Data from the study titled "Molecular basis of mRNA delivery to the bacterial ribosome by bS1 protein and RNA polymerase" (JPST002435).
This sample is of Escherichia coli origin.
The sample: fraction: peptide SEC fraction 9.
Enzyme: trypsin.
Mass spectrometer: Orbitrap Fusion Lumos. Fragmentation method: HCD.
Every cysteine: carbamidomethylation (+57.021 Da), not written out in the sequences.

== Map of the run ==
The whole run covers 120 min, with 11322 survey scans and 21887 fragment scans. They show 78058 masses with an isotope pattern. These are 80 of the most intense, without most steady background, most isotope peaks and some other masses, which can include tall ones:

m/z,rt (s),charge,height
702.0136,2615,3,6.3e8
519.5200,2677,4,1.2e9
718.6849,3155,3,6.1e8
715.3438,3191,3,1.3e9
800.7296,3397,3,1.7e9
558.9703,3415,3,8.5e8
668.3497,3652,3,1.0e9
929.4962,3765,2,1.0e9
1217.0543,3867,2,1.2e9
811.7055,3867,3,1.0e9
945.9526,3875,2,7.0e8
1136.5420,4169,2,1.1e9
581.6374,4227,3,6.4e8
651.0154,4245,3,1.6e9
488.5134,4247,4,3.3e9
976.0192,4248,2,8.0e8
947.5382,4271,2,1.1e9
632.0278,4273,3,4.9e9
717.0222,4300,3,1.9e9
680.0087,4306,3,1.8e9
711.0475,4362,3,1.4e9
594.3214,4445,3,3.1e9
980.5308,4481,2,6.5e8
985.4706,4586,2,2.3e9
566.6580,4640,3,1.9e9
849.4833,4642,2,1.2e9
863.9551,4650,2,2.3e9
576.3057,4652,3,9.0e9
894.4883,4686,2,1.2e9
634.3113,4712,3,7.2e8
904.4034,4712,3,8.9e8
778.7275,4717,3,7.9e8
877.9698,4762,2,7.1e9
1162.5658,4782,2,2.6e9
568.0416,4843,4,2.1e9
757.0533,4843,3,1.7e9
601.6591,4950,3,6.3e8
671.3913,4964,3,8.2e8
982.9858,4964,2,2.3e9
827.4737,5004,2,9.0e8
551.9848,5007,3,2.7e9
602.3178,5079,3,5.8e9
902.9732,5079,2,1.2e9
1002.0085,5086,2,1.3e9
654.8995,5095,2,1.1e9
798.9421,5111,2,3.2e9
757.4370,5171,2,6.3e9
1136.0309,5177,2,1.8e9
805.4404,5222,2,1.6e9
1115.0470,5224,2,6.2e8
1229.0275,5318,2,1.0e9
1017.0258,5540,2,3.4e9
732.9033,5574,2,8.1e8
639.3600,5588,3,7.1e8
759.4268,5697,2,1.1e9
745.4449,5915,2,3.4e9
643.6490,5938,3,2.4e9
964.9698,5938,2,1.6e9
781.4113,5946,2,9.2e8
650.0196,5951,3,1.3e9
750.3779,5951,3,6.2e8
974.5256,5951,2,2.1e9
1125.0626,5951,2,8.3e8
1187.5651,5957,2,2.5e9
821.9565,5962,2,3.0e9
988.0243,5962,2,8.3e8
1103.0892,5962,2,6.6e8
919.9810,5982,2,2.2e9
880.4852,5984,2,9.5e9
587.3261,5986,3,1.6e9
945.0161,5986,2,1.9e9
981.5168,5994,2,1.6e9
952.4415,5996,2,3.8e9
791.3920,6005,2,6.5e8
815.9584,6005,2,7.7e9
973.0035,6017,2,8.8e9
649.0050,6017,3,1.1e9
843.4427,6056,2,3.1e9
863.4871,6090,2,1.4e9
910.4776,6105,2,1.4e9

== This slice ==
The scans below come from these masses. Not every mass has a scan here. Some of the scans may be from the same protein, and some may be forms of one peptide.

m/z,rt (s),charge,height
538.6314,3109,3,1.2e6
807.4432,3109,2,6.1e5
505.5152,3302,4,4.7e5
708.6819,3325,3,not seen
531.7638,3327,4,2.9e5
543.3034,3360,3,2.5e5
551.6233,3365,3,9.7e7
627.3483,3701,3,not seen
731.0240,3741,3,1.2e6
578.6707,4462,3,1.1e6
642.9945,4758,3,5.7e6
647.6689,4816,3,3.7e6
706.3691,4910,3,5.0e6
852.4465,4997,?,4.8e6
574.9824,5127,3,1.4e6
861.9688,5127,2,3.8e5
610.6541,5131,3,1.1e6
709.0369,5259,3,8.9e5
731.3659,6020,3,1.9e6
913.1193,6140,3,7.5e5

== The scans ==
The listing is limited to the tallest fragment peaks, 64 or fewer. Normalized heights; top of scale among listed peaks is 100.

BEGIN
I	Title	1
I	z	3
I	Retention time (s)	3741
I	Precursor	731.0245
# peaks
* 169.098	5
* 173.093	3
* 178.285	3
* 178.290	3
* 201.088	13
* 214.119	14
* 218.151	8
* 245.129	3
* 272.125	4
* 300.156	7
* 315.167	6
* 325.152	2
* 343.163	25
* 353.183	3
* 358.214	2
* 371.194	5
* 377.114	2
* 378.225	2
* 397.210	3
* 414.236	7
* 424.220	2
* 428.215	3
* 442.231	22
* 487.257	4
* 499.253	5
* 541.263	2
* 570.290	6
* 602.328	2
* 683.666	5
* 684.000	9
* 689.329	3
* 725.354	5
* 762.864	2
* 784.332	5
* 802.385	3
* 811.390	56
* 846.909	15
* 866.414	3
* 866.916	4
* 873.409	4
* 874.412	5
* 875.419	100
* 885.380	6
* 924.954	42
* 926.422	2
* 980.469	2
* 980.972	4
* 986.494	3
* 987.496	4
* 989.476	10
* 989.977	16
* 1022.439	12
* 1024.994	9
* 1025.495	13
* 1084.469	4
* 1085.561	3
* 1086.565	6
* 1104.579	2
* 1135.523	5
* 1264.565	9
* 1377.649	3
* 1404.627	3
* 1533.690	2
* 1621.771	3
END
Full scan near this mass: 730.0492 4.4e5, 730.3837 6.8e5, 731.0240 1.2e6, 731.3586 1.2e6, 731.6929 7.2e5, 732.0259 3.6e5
Labelled peaks: {"218.151": "y(2) +AK", "784.332": "y(7)", "885.380": "y(8) +T", "1022.439": "y(9) +H", "1135.523": "y(10) +I", "1264.565": "y(11) +E", "1377.649": "y(12) +I", "689.329": "y(12)^2", "762.864": "y(13)^2 +F", "1621.771": "y(14) +P", "811.390": "y(14)^2", "846.909": "y(15)^2 +A", "875.419": "y(16)^2 +G", "924.954": "y(17)^2 +V", "989.476": "y(18)^2 +E", "1024.994": "y(19)^2 +A", "683.666": "y(19)^3", "214.119": "b(3) +AAA", "343.163": "b(4) +E", "442.231": "b(5) +V", "499.253": "b(6) +G", "570.290": "b(7) +A", "315.167": "y(3)-H2O", "802.385": "y(14)-H2O^2", "866.414": "y(16)-H2O^2", "980.469": "y(18)-H2O^2", "325.152": "b(4)-H2O", "424.220": "b(5)-H2O", "414.236": "a(5)", "725.354": "parent-NH3^3", "169.098": "AP internal", "173.093": "AE-CO internal", "201.088": "AE internal", "245.129": "PF internal", "272.125": "AAE internal", "300.156": "AEV internal", "358.214": "PFI internal", "371.194": "AAEV internal", "487.257": "PFIE internal", "684.000": "y(19)^3 M+1", "866.916": "y(16)-H2O^2 M+1", "980.972": "y(18)-H2O^2 M+1", "989.977": "y(18)^2 M+1", "1025.495": "y(19)^2 M+1"}
Match: AAAEVGAPFIEIHTGCYADAK, very strong

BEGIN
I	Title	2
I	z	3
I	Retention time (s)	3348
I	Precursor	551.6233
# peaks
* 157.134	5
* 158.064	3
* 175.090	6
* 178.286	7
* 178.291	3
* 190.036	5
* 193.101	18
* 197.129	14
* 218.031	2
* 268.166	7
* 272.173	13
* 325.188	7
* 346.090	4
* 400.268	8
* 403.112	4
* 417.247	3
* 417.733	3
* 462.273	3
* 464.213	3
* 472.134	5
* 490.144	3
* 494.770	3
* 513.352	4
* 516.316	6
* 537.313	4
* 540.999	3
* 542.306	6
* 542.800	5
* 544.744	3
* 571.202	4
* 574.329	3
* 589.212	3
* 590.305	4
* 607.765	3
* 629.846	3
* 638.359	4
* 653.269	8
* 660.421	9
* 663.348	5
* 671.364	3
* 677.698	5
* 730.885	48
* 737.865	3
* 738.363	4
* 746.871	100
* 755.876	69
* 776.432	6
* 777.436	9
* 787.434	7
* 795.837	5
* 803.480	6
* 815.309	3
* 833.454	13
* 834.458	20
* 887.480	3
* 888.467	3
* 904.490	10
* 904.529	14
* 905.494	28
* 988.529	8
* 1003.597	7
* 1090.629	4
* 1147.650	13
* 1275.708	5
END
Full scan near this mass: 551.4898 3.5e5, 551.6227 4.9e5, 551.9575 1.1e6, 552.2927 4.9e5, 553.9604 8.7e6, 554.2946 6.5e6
Labelled peaks: {"272.173": "y(2) +PR", "400.268": "y(3) +K", "660.421": "y(5) +LF", "1090.629": "y(9)", "1275.708": "y(11) +AN", "638.359": "y(11)^2", "629.846": "y(11)-NH3^2"}
Match: M(+15.99)TQANLSETLFKPR isolated at M+1, weak

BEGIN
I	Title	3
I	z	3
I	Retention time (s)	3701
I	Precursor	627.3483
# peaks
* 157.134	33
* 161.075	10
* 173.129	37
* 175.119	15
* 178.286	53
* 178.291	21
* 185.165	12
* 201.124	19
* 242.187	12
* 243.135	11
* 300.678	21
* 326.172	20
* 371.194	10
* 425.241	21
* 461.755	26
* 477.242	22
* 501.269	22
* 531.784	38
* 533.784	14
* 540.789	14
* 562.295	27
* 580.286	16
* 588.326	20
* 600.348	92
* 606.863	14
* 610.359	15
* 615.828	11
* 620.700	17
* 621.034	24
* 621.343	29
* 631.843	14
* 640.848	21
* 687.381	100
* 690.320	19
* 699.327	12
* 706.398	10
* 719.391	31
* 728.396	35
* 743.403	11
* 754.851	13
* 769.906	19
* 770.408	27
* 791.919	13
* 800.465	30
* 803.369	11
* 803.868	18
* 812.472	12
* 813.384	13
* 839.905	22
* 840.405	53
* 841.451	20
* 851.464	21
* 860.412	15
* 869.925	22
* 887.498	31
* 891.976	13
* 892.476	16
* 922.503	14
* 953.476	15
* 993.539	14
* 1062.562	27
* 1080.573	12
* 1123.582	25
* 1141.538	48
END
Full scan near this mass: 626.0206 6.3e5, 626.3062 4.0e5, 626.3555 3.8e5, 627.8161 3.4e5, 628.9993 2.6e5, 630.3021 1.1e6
Labelled peaks: {"175.119": "y(1) +R", "600.348": "y(5)", "300.678": "y(5)^2", "687.381": "y(6) +S", "800.465": "y(7) +L", "887.498": "y(8) +S", "201.124": "b(2) +LS", "851.464": "b(8)", "922.503": "b(9) +A", "461.755": "b(9)^2", "993.539": "b(10) +A", "1080.573": "b(11) +S", "540.789": "b(11)^2", "640.848": "b(13)^2 +LS", "1062.562": "b(11)-H2O", "531.784": "b(11)-H2O^2", "588.326": "b(12)-H2O^2", "631.843": "b(13)-H2O^2", "173.129": "a(2)", "621.343": "parent-H2O^3", "243.135": "LE internal"}
Match: LSHASLLEAASLSPSQLR, strong

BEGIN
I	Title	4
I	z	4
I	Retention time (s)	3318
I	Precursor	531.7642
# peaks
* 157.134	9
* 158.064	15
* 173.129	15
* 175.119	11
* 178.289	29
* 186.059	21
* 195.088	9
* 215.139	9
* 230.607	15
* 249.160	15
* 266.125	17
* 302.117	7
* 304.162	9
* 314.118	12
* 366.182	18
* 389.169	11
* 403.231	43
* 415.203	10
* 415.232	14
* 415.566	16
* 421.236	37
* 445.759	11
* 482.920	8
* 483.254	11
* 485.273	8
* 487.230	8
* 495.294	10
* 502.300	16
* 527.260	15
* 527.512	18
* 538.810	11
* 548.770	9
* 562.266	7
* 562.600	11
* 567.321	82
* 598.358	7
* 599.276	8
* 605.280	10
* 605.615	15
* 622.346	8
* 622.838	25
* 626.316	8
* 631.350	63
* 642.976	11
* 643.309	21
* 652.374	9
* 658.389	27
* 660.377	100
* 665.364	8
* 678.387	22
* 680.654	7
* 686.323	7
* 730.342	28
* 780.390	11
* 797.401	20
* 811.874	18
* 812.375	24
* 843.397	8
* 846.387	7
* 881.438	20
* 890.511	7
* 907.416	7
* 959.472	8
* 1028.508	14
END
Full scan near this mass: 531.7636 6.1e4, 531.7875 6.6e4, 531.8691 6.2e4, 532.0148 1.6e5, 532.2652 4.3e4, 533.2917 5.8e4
Labelled peaks: {"175.119": "y(1) +R", "304.162": "y(2) +E", "403.231": "y(3) +V", "502.300": "y(4) +V", "665.364": "y(5) +Y", "780.390": "y(6) +D", "881.438": "y(7) +T", "1028.508": "y(8) +F", "797.401": "y(13)^2", "195.088": "b(2) +GH", "389.169": "b(4) +GH", "230.607": "b(5)^2 +A", "266.125": "b(6)^2 +A", "846.387": "b(9) +SDI", "959.472": "b(10) +I", "548.770": "b(11)^2 +H", "366.182": "b(11)^3", "415.203": "b(12)^3 +F", "730.342": "b(14)^2 +TD", "487.230": "b(14)^3", "811.874": "b(15)^2 +Y", "485.273": "y(4)-NH3", "527.260": "parent-H2O^4", "527.512": "parent-NH3^4", "812.375": "b(15)^2 M+1"}
Match: GHGHAASDIIHFTDYVVER, very strong

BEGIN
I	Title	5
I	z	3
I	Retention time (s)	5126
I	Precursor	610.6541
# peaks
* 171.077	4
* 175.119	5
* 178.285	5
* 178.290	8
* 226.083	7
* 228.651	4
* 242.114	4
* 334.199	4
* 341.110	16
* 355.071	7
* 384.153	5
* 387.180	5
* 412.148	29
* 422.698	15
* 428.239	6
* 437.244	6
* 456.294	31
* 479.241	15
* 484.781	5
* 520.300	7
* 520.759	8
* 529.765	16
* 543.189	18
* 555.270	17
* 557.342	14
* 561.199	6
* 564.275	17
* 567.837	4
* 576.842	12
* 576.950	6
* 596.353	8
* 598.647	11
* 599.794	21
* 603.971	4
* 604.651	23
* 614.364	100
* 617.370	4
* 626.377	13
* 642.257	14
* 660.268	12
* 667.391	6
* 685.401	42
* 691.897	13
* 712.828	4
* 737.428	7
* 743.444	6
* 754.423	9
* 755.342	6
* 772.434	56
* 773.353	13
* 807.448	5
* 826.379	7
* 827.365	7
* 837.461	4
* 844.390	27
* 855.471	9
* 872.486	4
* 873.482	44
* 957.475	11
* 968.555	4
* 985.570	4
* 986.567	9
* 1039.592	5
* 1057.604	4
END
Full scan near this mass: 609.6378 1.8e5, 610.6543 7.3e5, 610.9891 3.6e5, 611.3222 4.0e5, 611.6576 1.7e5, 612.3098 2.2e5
Labelled peaks: {"175.119": "y(1) +R", "456.294": "y(4) +PLA", "228.651": "y(4)^2", "557.342": "y(5) +T", "614.364": "y(6) +G", "685.401": "y(7) +A", "772.434": "y(8) +S", "873.482": "y(9) +T", "437.244": "y(9)^2", "986.567": "y(10) +L", "1057.604": "y(11) +A", "561.199": "b(5)", "660.268": "b(6) +V", "773.353": "b(7) +I", "844.390": "b(8) +A", "957.475": "b(9) +L", "596.353": "y(6)-H2O", "667.391": "y(7)-H2O", "334.199": "y(7)-H2O^2", "754.423": "y(8)-H2O", "855.471": "y(9)-H2O", "428.239": "y(9)-H2O^2", "968.555": "y(10)-H2O", "484.781": "y(10)-H2O^2", "1039.592": "y(11)-H2O", "520.300": "y(11)-H2O^2", "576.842": "y(12)-H2O^2", "626.377": "y(13)-H2O^2", "691.897": "y(14)-H2O^2", "226.083": "b(2)-H2O", "341.110": "b(3)-H2O", "412.148": "b(4)-H2O", "543.189": "b(5)-H2O", "642.257": "b(6)-H2O", "755.342": "b(7)-H2O", "826.379": "b(8)-H2O", "827.365": "b(8)-NH3", "604.651": "parent-H2O^3"}
Match: ENDAMVIALTSAGTPLAR, very strong

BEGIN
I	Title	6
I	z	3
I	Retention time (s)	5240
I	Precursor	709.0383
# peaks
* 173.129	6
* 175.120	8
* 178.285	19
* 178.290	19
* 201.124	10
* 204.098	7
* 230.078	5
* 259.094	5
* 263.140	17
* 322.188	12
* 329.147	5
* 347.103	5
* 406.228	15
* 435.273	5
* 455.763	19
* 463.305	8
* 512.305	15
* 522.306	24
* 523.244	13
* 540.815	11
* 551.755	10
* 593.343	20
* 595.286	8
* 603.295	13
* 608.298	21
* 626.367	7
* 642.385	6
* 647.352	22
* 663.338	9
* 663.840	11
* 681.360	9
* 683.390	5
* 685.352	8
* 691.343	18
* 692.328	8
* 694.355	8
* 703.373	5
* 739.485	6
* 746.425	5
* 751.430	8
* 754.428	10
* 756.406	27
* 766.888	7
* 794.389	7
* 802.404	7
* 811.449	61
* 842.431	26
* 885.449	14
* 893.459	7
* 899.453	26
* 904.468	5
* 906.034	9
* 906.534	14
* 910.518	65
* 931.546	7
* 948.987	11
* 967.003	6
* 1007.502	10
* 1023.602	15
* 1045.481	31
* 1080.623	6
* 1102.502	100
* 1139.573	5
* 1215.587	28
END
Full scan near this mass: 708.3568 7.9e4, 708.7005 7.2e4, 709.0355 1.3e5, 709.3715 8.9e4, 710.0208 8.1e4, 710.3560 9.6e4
Labelled peaks: {"175.120": "y(1) +R", "322.188": "y(2) +F", "435.273": "y(3) +I", "522.306": "y(4) +S", "593.343": "y(5) +A", "756.406": "y(6) +Y", "885.449": "y(7) +E", "1045.481": "y(8) +C", "523.244": "y(8)^2", "1102.502": "y(9) +G", "551.755": "y(9)^2", "1215.587": "y(10) +I", "608.298": "y(10)^2", "463.305": "b(4)", "626.367": "b(5) +Y", "683.390": "b(6) +G", "754.428": "b(7) +A", "811.449": "b(8) +G", "406.228": "b(8)^2", "910.518": "b(9) +V", "455.763": "b(9)^2", "1023.602": "b(10) +I", "512.305": "b(10)^2", "1080.623": "b(11) +G", "540.815": "b(11)^2", "685.352": "b(13)^2 +CE", "766.888": "b(14)^2 +Y", "802.404": "b(15)^2 +A", "893.459": "b(17)-H2O^2", "173.129": "SI-CO internal", "201.124": "SI internal", "347.103": "GCE internal"}
Match: HVLIYGAGVIGCEYASIFR, very strong

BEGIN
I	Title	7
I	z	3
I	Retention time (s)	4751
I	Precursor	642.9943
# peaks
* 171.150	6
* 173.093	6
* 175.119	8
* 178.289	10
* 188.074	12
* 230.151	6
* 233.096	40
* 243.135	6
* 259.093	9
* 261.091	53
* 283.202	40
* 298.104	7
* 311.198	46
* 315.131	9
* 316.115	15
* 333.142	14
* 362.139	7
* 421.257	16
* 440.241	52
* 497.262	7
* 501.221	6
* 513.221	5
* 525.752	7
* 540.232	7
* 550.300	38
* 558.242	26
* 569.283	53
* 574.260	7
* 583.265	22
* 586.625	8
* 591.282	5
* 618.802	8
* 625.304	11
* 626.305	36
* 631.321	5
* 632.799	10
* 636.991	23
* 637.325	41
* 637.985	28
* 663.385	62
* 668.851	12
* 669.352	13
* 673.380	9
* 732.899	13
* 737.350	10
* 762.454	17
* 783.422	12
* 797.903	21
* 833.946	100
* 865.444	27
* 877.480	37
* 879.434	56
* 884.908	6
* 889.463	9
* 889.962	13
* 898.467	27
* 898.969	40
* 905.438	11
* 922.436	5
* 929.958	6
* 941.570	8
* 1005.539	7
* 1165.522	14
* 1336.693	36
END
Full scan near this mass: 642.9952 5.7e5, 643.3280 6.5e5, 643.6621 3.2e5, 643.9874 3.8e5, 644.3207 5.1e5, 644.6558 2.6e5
Labelled peaks: {"175.119": "y(1) +R", "421.257": "y(3) +FV", "550.300": "y(4) +E", "663.385": "y(5) +L", "762.454": "y(6) +V", "877.480": "y(7) +D", "1005.539": "y(8) +Q", "1336.693": "y(11) +PSF", "668.851": "y(11)^2", "732.899": "y(12)^2 +K", "783.422": "y(13)^2 +T", "833.946": "y(14)^2 +T", "898.467": "y(15)^2 +E", "261.091": "b(2) +ME", "362.139": "b(3) +T", "591.282": "b(5) +TK", "922.436": "b(8) +PSF", "525.752": "b(9)^2 +Q", "1165.522": "b(10) +D", "583.265": "b(10)^2", "632.799": "b(11)^2 +V", "889.463": "y(15)-H2O^2", "889.962": "y(15)-NH3^2", "574.260": "b(5)-NH3", "233.096": "a(2)", "636.991": "parent-H2O^3", "637.325": "parent-NH3^3", "230.151": "TK internal", "243.135": "LE internal", "669.352": "y(11)^2 M+1", "898.969": "y(15)^2 M+1"}
Match: METTKPSFQDVLEFVR, very strong

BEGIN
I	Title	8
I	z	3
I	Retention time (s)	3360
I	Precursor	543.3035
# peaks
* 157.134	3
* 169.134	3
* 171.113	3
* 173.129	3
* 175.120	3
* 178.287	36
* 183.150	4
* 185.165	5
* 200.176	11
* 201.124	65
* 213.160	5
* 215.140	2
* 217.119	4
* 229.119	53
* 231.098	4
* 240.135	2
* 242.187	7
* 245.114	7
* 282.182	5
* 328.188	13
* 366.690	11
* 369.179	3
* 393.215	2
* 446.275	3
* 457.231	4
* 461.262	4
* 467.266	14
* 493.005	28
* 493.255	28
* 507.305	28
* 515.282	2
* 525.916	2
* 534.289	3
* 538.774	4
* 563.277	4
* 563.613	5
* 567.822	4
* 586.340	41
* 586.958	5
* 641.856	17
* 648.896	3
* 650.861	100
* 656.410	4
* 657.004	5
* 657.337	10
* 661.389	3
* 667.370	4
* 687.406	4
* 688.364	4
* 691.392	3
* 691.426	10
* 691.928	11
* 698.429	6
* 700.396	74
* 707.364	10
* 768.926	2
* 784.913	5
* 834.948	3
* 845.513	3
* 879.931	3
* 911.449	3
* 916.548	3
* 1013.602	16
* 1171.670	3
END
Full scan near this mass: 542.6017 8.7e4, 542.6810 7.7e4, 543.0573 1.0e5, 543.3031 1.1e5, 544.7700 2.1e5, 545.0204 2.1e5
Labelled peaks: {"661.389": "y(6)", "845.513": "y(8) +AL", "916.548": "y(9) +A", "1013.602": "y(10) +P", "507.305": "y(10)^2", "1171.670": "y(12) +SA", "586.340": "y(12)^2", "650.861": "y(13)^2 +E", "700.396": "y(14)^2 +V", "467.266": "y(14)^3", "229.119": "b(2) +DL", "328.188": "b(3) +V", "457.231": "b(4) +E", "217.119": "y(2)-NH3", "515.282": "y(5)-H2O", "641.856": "y(13)-H2O^2", "691.392": "y(14)-H2O^2", "201.124": "a(2)", "185.165": "LV-CO internal", "213.160": "LV internal", "240.135": "APA internal", "242.187": "LK internal"}
Match: DLVESAPAALKE(+14.02)GVSK, weak

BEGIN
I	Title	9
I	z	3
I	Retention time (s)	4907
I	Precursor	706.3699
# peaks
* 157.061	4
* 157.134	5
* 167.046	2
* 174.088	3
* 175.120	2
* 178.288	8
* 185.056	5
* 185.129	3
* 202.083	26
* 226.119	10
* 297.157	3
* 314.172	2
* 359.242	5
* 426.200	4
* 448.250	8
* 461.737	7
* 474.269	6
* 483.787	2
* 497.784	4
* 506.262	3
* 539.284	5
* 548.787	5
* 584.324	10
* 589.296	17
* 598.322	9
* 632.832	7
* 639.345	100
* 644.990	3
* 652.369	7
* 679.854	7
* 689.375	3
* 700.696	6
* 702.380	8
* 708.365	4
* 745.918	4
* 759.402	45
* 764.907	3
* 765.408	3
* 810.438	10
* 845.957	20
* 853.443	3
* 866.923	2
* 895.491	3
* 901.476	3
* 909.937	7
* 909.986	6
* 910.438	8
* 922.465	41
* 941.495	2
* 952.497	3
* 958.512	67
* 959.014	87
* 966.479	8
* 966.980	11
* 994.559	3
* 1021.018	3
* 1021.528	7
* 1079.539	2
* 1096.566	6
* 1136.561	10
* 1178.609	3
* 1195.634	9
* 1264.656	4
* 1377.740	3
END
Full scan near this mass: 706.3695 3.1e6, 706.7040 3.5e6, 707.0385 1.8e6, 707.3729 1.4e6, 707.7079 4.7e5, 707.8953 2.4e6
Labelled peaks: {"175.120": "y(1) +R", "359.242": "y(3) +AL", "474.269": "y(4) +D", "589.296": "y(5) +D", "702.380": "y(6) +I", "759.402": "y(7) +G", "922.465": "y(8) +Y", "461.737": "y(8)^2", "1021.528": "y(9) +V", "1136.561": "y(10) +D", "1264.656": "y(11) +K", "632.832": "y(11)^2", "1377.740": "y(12) +I", "689.375": "y(12)^2", "745.918": "y(13)^2 +L", "810.438": "y(14)^2 +E", "845.957": "y(15)^2 +A", "909.986": "y(16)^2 +Q", "958.512": "y(17)^2 +P", "639.345": "y(17)^3", "202.083": "b(2) +SN", "853.443": "b(8)", "1096.566": "b(10) +KD", "548.787": "b(10)^2", "1195.634": "b(11) +V", "598.322": "b(11)^2", "679.854": "b(12)^2 +Y", "708.365": "b(13)^2 +G", "764.907": "b(14)^2 +I", "901.476": "y(16)-NH3^2", "185.056": "b(2)-NH3", "1079.539": "b(10)-NH3", "1178.609": "b(11)-NH3", "174.088": "a(2)", "700.696": "parent-NH3^3", "157.134": "AL-CO internal", "185.129": "AL internal", "226.119": "PQ internal", "297.157": "PQA internal", "314.172": "AEL internal", "426.200": "PQAE internal", "506.262": "KDVY internal", "539.284": "PQAEL internal", "652.369": "PQAELI internal", "765.408": "b(14)^2 M+1", "959.014": "y(17)^2 M+1"}
Match: SNPQAELIKDVYGIDDALR, very strong

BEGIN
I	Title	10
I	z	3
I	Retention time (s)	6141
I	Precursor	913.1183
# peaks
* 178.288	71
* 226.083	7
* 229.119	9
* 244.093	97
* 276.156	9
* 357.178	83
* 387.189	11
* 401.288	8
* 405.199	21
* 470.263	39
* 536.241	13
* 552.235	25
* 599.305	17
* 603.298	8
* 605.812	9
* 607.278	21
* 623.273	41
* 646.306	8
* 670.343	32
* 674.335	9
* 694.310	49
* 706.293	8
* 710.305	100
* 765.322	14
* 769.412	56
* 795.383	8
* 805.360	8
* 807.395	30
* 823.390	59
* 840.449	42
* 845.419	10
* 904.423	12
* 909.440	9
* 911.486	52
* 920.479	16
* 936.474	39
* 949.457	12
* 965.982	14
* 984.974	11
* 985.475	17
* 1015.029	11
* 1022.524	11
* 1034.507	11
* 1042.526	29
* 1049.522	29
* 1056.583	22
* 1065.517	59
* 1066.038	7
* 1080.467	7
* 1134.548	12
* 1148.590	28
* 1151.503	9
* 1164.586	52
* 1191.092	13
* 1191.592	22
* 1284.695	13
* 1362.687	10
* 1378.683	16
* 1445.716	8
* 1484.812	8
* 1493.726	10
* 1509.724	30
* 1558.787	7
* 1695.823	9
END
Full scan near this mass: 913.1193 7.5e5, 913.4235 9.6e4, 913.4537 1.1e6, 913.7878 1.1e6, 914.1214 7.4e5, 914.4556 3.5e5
Labelled peaks: {"276.156": "y(2) +EK", "405.199": "y(3) +E", "552.235": "y(4) +M(+15.99)", "623.273": "y(5) +A", "710.305": "y(6) +S", "823.390": "y(7) +I", "936.474": "y(8) +L", "1065.517": "y(9) +E", "1164.586": "y(10) +V", "1378.683": "y(12) +DV", "1509.724": "y(13) +M", "1695.823": "y(15) +SV", "949.457": "y(17)^2 +AM", "984.974": "y(18)^2 +A", "1034.507": "y(19)^2 +V", "1134.548": "y(21)^2 +EA", "1191.092": "y(22)^2 +I", "244.093": "b(2) +DQ", "357.178": "b(3) +I", "470.263": "b(4) +I", "599.305": "b(5) +E", "670.343": "b(6) +A", "769.412": "b(7) +V", "840.449": "b(8) +A", "911.486": "b(9) +A", "1042.526": "b(10) +M", "387.189": "y(3)-H2O", "646.306": "y(6)-CH4SO", "1445.716": "y(13)-CH4SO", "226.083": "b(2)-H2O", "229.119": "VE internal", "985.475": "y(18)^2 M+1", "1191.592": "y(22)^2 M+1"}
Match: DQIIEAVAAMSVMDVVELISAM(+15.99)EEK, weak / DQIIEAVAAMSVM(+15.99)DVVELISAMEEK, very weak
The fragments leave the site open.

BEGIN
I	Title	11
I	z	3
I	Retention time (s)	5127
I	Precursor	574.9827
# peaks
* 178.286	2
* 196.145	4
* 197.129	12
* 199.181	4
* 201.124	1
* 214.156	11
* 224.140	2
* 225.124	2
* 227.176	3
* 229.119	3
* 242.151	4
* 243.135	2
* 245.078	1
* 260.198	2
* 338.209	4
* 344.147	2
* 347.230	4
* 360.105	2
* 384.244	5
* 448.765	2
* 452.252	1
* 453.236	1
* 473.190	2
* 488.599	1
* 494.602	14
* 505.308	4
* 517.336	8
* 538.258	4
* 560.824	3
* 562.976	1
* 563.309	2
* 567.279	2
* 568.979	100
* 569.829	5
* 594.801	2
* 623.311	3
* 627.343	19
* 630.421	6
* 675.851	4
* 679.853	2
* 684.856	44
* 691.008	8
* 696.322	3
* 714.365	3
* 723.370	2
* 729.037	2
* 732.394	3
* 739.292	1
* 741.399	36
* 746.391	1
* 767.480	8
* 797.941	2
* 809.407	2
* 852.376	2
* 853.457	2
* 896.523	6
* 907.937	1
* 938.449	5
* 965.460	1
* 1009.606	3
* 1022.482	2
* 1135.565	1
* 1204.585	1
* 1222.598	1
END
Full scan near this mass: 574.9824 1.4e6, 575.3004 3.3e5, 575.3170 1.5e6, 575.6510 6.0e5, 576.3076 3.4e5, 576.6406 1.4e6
Labelled peaks: {"260.198": "y(2) +LK", "347.230": "y(3) +S", "517.336": "y(5) +GI", "630.421": "y(6) +L", "767.480": "y(7) +H", "384.244": "y(7)^2", "896.523": "y(8) +E", "448.765": "y(8)^2", "1009.606": "y(9) +L", "505.308": "y(9)^2", "569.829": "y(10)^2 +E", "627.343": "y(11)^2 +D", "684.856": "y(12)^2 +D", "741.399": "y(13)^2 +L", "494.602": "y(13)^3", "797.941": "y(14)^2 +I", "242.151": "b(2) +QI", "560.824": "y(10)-H2O^2", "675.851": "y(12)-H2O^2", "732.394": "y(13)-H2O^2", "224.140": "b(2)-H2O", "225.124": "b(2)-NH3", "338.209": "b(3)-NH3", "452.252": "b(4)-H2O", "453.236": "b(4)-NH3", "567.279": "b(5)-H2O", "696.322": "b(6)-H2O", "809.407": "b(7)-H2O", "938.449": "b(8)-H2O", "538.258": "b(9)-H2O^2", "594.801": "b(10)-H2O^2", "623.311": "b(11)-H2O^2", "679.853": "b(12)-H2O^2", "723.370": "b(13)-H2O^2", "214.156": "a(2)", "568.979": "parent-H2O^3", "199.181": "IL-CO internal", "201.124": "IS internal", "227.176": "IL internal", "229.119": "LD internal", "243.135": "EL internal", "245.078": "DE internal", "344.147": "LDD internal", "360.105": "DDE internal", "473.190": "LDDE internal"}
Match: QILDDELEHLGISLK, very strong

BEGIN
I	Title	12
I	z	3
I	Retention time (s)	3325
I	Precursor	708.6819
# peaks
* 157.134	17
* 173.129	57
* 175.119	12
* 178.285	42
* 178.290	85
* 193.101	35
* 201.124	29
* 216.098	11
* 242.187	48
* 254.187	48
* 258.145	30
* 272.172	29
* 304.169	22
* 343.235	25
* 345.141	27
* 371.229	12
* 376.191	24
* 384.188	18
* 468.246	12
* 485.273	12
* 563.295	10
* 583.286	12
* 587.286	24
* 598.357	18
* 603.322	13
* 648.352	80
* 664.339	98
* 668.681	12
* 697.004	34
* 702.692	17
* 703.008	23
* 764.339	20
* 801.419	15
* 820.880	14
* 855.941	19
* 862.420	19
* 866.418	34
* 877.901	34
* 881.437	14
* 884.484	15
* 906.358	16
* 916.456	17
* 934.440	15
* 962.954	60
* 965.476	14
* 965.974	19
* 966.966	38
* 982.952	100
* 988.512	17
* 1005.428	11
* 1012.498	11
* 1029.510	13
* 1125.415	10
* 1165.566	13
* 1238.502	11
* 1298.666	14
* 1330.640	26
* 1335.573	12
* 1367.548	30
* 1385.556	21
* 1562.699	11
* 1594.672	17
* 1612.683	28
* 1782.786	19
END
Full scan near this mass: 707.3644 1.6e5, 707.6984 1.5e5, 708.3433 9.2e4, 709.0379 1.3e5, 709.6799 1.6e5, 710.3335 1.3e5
Labelled peaks: {"175.119": "y(1) +R", "881.437": "y(7)", "1165.566": "y(9) +HF", "583.286": "y(9)^2", "965.476": "y(17)^2", "485.273": "y(4)-NH3", "703.008": "parent-NH3^3", "965.974": "y(17)^2 M+1"}
Match: GHGHAASDIIHFTDYVVER, weak

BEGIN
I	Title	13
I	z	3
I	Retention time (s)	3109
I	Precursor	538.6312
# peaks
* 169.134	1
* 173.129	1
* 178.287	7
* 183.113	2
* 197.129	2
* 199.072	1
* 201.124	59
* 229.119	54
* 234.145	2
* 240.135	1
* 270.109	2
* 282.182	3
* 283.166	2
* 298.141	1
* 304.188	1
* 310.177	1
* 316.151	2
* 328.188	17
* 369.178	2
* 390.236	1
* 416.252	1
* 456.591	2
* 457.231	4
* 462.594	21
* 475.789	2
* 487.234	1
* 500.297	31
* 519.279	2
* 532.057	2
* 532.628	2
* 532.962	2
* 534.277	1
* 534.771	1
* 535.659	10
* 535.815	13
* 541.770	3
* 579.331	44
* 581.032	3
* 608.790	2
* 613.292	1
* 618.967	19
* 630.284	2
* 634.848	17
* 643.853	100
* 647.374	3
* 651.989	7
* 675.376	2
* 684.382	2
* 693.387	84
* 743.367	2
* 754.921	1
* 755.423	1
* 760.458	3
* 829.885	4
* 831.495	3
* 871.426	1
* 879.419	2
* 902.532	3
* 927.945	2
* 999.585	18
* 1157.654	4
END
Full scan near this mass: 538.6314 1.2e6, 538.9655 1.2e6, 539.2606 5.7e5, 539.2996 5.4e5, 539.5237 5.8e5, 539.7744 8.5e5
Labelled peaks: {"234.145": "y(2) +SK", "390.236": "y(4) +GV", "519.279": "y(5) +E", "647.374": "y(6) +K", "760.458": "y(7) +L", "831.495": "y(8) +A", "416.252": "y(8)^2", "902.532": "y(9) +A", "999.585": "y(10) +P", "500.297": "y(10)^2", "535.815": "y(11)^2 +A", "1157.654": "y(12) +S", "579.331": "y(12)^2", "643.853": "y(13)^2 +E", "693.387": "y(14)^2 +V", "462.594": "y(14)^3", "229.119": "b(2) +DL", "328.188": "b(3) +V", "457.231": "b(4) +E", "634.848": "y(13)-H2O^2", "684.382": "y(14)-H2O^2", "310.177": "b(3)-H2O", "201.124": "a(2)", "532.628": "parent-H2O^3", "240.135": "APA internal", "298.141": "VES-H2O internal", "316.151": "VES internal", "532.962": "parent-H2O^3 M+1"}
Match: DLVESAPAALKEGVSK, very strong

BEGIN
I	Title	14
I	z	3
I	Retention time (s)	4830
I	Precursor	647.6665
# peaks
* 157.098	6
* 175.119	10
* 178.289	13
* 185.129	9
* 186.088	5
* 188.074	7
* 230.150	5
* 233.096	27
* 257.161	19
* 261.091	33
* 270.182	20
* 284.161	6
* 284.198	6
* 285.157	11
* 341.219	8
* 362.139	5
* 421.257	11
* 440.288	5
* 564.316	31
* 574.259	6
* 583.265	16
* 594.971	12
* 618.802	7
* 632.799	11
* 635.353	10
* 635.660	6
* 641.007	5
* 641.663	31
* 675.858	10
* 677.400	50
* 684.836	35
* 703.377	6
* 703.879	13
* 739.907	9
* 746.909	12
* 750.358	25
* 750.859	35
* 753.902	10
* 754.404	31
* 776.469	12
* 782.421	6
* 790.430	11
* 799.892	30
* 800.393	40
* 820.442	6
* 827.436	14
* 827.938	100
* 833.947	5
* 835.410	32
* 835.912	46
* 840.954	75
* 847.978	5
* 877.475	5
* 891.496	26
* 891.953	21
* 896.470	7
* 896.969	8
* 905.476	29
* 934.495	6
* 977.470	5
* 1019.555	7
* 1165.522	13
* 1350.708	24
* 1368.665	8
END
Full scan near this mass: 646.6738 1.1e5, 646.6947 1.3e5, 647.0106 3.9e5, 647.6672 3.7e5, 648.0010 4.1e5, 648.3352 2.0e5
Compared with scan 7, the neutral mass is about 14.02 Da heavier. Shared peaks include that scan's b(2), b(3), b(10), b(10)^2, b(11)^2, y(1) and y(3). Moved by the same mass: scan 7's y(4) to 564.316, y(5) to 677.400, y(6) to 776.469, y(7) to 891.496, y(8) to 1019.555.
Labelled peaks: {"175.119": "y(1) +R", "421.257": "y(3) +FV", "564.316": "y(4) +E(+14.02)", "677.400": "y(5) +L", "776.469": "y(6) +V", "891.496": "y(7) +D", "1019.555": "y(8) +Q", "1350.708": "y(11) +PSF", "675.858": "y(11)^2", "739.907": "y(12)^2 +K", "790.430": "y(13)^2 +T", "840.954": "y(14)^2 +T", "905.476": "y(15)^2 +E", "261.091": "b(2) +ME", "362.139": "b(3) +T", "1165.522": "b(10)", "583.265": "b(10)^2", "632.799": "b(11)^2 +V", "257.161": "y(2)-NH3", "896.470": "y(15)-H2O^2", "896.969": "y(15)-NH3^2", "574.259": "b(5)-NH3", "233.096": "a(2)", "641.663": "parent-H2O^3", "230.150": "TK internal"}
Match: METTKPSFQDVLE(+14.02)FVR, strong

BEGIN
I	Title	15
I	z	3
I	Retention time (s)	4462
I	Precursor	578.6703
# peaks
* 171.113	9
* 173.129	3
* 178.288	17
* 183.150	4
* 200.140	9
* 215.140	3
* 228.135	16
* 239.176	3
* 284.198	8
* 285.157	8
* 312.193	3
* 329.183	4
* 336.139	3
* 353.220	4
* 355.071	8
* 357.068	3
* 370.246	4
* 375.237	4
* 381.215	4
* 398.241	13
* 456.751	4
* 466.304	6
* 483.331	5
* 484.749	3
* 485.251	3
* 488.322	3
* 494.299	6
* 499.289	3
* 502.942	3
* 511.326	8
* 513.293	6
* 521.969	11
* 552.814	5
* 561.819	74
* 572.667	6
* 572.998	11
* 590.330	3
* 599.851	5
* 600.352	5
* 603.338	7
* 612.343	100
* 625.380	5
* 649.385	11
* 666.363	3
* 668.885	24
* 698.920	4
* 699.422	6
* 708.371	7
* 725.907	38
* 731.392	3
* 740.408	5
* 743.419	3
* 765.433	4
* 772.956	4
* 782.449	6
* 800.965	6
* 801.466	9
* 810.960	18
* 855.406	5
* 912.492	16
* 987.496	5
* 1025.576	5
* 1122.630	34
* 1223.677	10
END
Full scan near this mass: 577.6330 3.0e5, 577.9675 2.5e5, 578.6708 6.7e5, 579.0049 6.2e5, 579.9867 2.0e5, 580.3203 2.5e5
Labelled peaks: {"375.237": "y(3) +SLR", "488.322": "y(4) +I", "625.380": "y(5) +H", "740.408": "y(6) +D", "912.492": "y(8) +TA", "456.751": "y(8)^2", "1025.576": "y(9) +L", "513.293": "y(9)^2", "1122.630": "y(10) +P", "561.819": "y(10)^2", "1223.677": "y(11) +T", "612.343": "y(11)^2", "668.885": "y(12)^2 +I", "725.907": "y(13)^2 +N", "782.449": "y(14)^2 +L", "521.969": "y(14)^3", "810.960": "y(15)^2 +G", "171.113": "b(2) +LG", "284.198": "b(3) +L", "398.241": "b(4) +N", "511.326": "b(5) +I", "552.814": "y(10)-H2O^2", "603.338": "y(11)-H2O^2", "381.215": "b(4)-NH3", "494.299": "b(5)-NH3", "370.246": "a(4)", "483.331": "a(5)", "572.667": "parent-H2O^3", "572.998": "parent-NH3^3", "200.140": "LN-CO internal", "215.140": "IT internal", "228.135": "LN internal", "285.157": "GLN internal", "312.193": "ITP internal", "329.183": "NIT internal"}
Match: LGLNITPLTADHISLR, very strong

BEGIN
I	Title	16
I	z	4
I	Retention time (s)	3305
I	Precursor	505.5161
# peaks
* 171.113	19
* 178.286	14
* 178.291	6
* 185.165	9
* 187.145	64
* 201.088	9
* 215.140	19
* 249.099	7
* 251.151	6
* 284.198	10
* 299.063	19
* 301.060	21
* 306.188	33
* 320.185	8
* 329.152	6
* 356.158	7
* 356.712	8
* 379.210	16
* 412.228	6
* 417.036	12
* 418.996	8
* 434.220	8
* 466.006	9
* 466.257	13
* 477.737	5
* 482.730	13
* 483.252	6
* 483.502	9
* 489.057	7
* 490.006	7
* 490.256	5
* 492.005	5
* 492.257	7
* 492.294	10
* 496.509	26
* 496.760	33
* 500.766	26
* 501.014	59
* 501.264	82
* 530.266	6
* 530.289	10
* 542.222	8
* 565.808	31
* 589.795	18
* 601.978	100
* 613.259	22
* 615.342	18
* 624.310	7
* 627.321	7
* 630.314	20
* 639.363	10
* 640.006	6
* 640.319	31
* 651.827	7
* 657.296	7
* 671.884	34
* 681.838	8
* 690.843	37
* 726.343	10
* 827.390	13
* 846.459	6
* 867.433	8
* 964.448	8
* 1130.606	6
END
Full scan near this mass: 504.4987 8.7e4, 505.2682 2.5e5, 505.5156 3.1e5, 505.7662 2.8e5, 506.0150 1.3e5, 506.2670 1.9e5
Labelled peaks: {"356.158": "y(3) +HEA", "542.222": "y(5) +GE", "613.259": "y(6) +A", "726.343": "y(7) +L", "827.390": "y(8) +T", "964.448": "y(9) +H", "482.730": "y(9)^2", "589.795": "y(11)^2 +TL", "640.319": "y(12)^2 +T", "690.843": "y(13)^2 +T", "379.210": "b(3) +LQH", "492.294": "b(4) +L", "639.363": "b(5) +F", "320.185": "b(5)^2", "201.088": "y(2)-H2O", "530.266": "y(10)-H2O^2", "681.838": "y(13)-H2O^2", "412.228": "b(7)-H2O^2", "501.014": "parent-H2O^4", "501.264": "parent-H2O^4 M+1"}
Match: LQHLFTTTLHTLAGEHEA, very strong

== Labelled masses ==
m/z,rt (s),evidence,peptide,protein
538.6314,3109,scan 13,DLVESAPAALKEGVSK,rplL
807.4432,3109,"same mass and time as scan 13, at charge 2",DLVESAPAALKEGVSK,rplL
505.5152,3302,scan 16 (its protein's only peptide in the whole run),LQHLFTTTLHTLAGEHEA,sbcD (rests on one peptide)
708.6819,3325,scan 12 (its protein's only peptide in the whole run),GHGHAASDIIHFTDYVVER (uncertain),"folM, if the peptide is right (rests on one peptide)"
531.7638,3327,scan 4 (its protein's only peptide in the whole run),GHGHAASDIIHFTDYVVER,folM (rests on one peptide)
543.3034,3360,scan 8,DLVESAPAALKE(+14.02)GVSK (only a guess),"rplL, if the peptide is right"
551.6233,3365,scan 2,M(+15.99)TQANLSETLFKPR isolated at M+1 (uncertain),"frsA, if the peptide is right"
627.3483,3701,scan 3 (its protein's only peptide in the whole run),LSHASLLEAASLSPSQLR,bioF (rests on one peptide)
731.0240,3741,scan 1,AAAEVGAPFIEIHTGCYADAK,pdxJ
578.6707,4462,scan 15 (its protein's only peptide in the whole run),LGLNITPLTADHISLR,yecM (rests on one peptide)
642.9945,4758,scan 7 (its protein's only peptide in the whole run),METTKPSFQDVLEFVR,tmaR (rests on one peptide)
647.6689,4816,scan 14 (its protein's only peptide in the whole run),METTKPSFQDVLE(+14.02)FVR,tmaR (rests on one peptide)
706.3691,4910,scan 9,SNPQAELIKDVYGIDDALR,proB
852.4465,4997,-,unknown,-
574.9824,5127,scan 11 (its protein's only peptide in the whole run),QILDDELEHLGISLK,relA (rests on one peptide)
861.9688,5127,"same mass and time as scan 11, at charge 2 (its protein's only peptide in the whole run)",QILDDELEHLGISLK,relA (rests on one peptide)
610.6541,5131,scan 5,ENDAMVIALTSAGTPLAR,hexR
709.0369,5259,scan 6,HVLIYGAGVIGCEYASIFR,sthA
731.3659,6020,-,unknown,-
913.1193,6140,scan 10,DQIIEAVAAMSVMDVVELISAM(+15.99)EEK (site uncertain),rplL

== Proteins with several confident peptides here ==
- Scans 10 and 13: 2 peptides of Large ribosomal subunit protein bL12 (rplL, P0A7K4). These scans cover residues 6-30 and 86-101 of its 121 residues. Scan 8 may belong here too.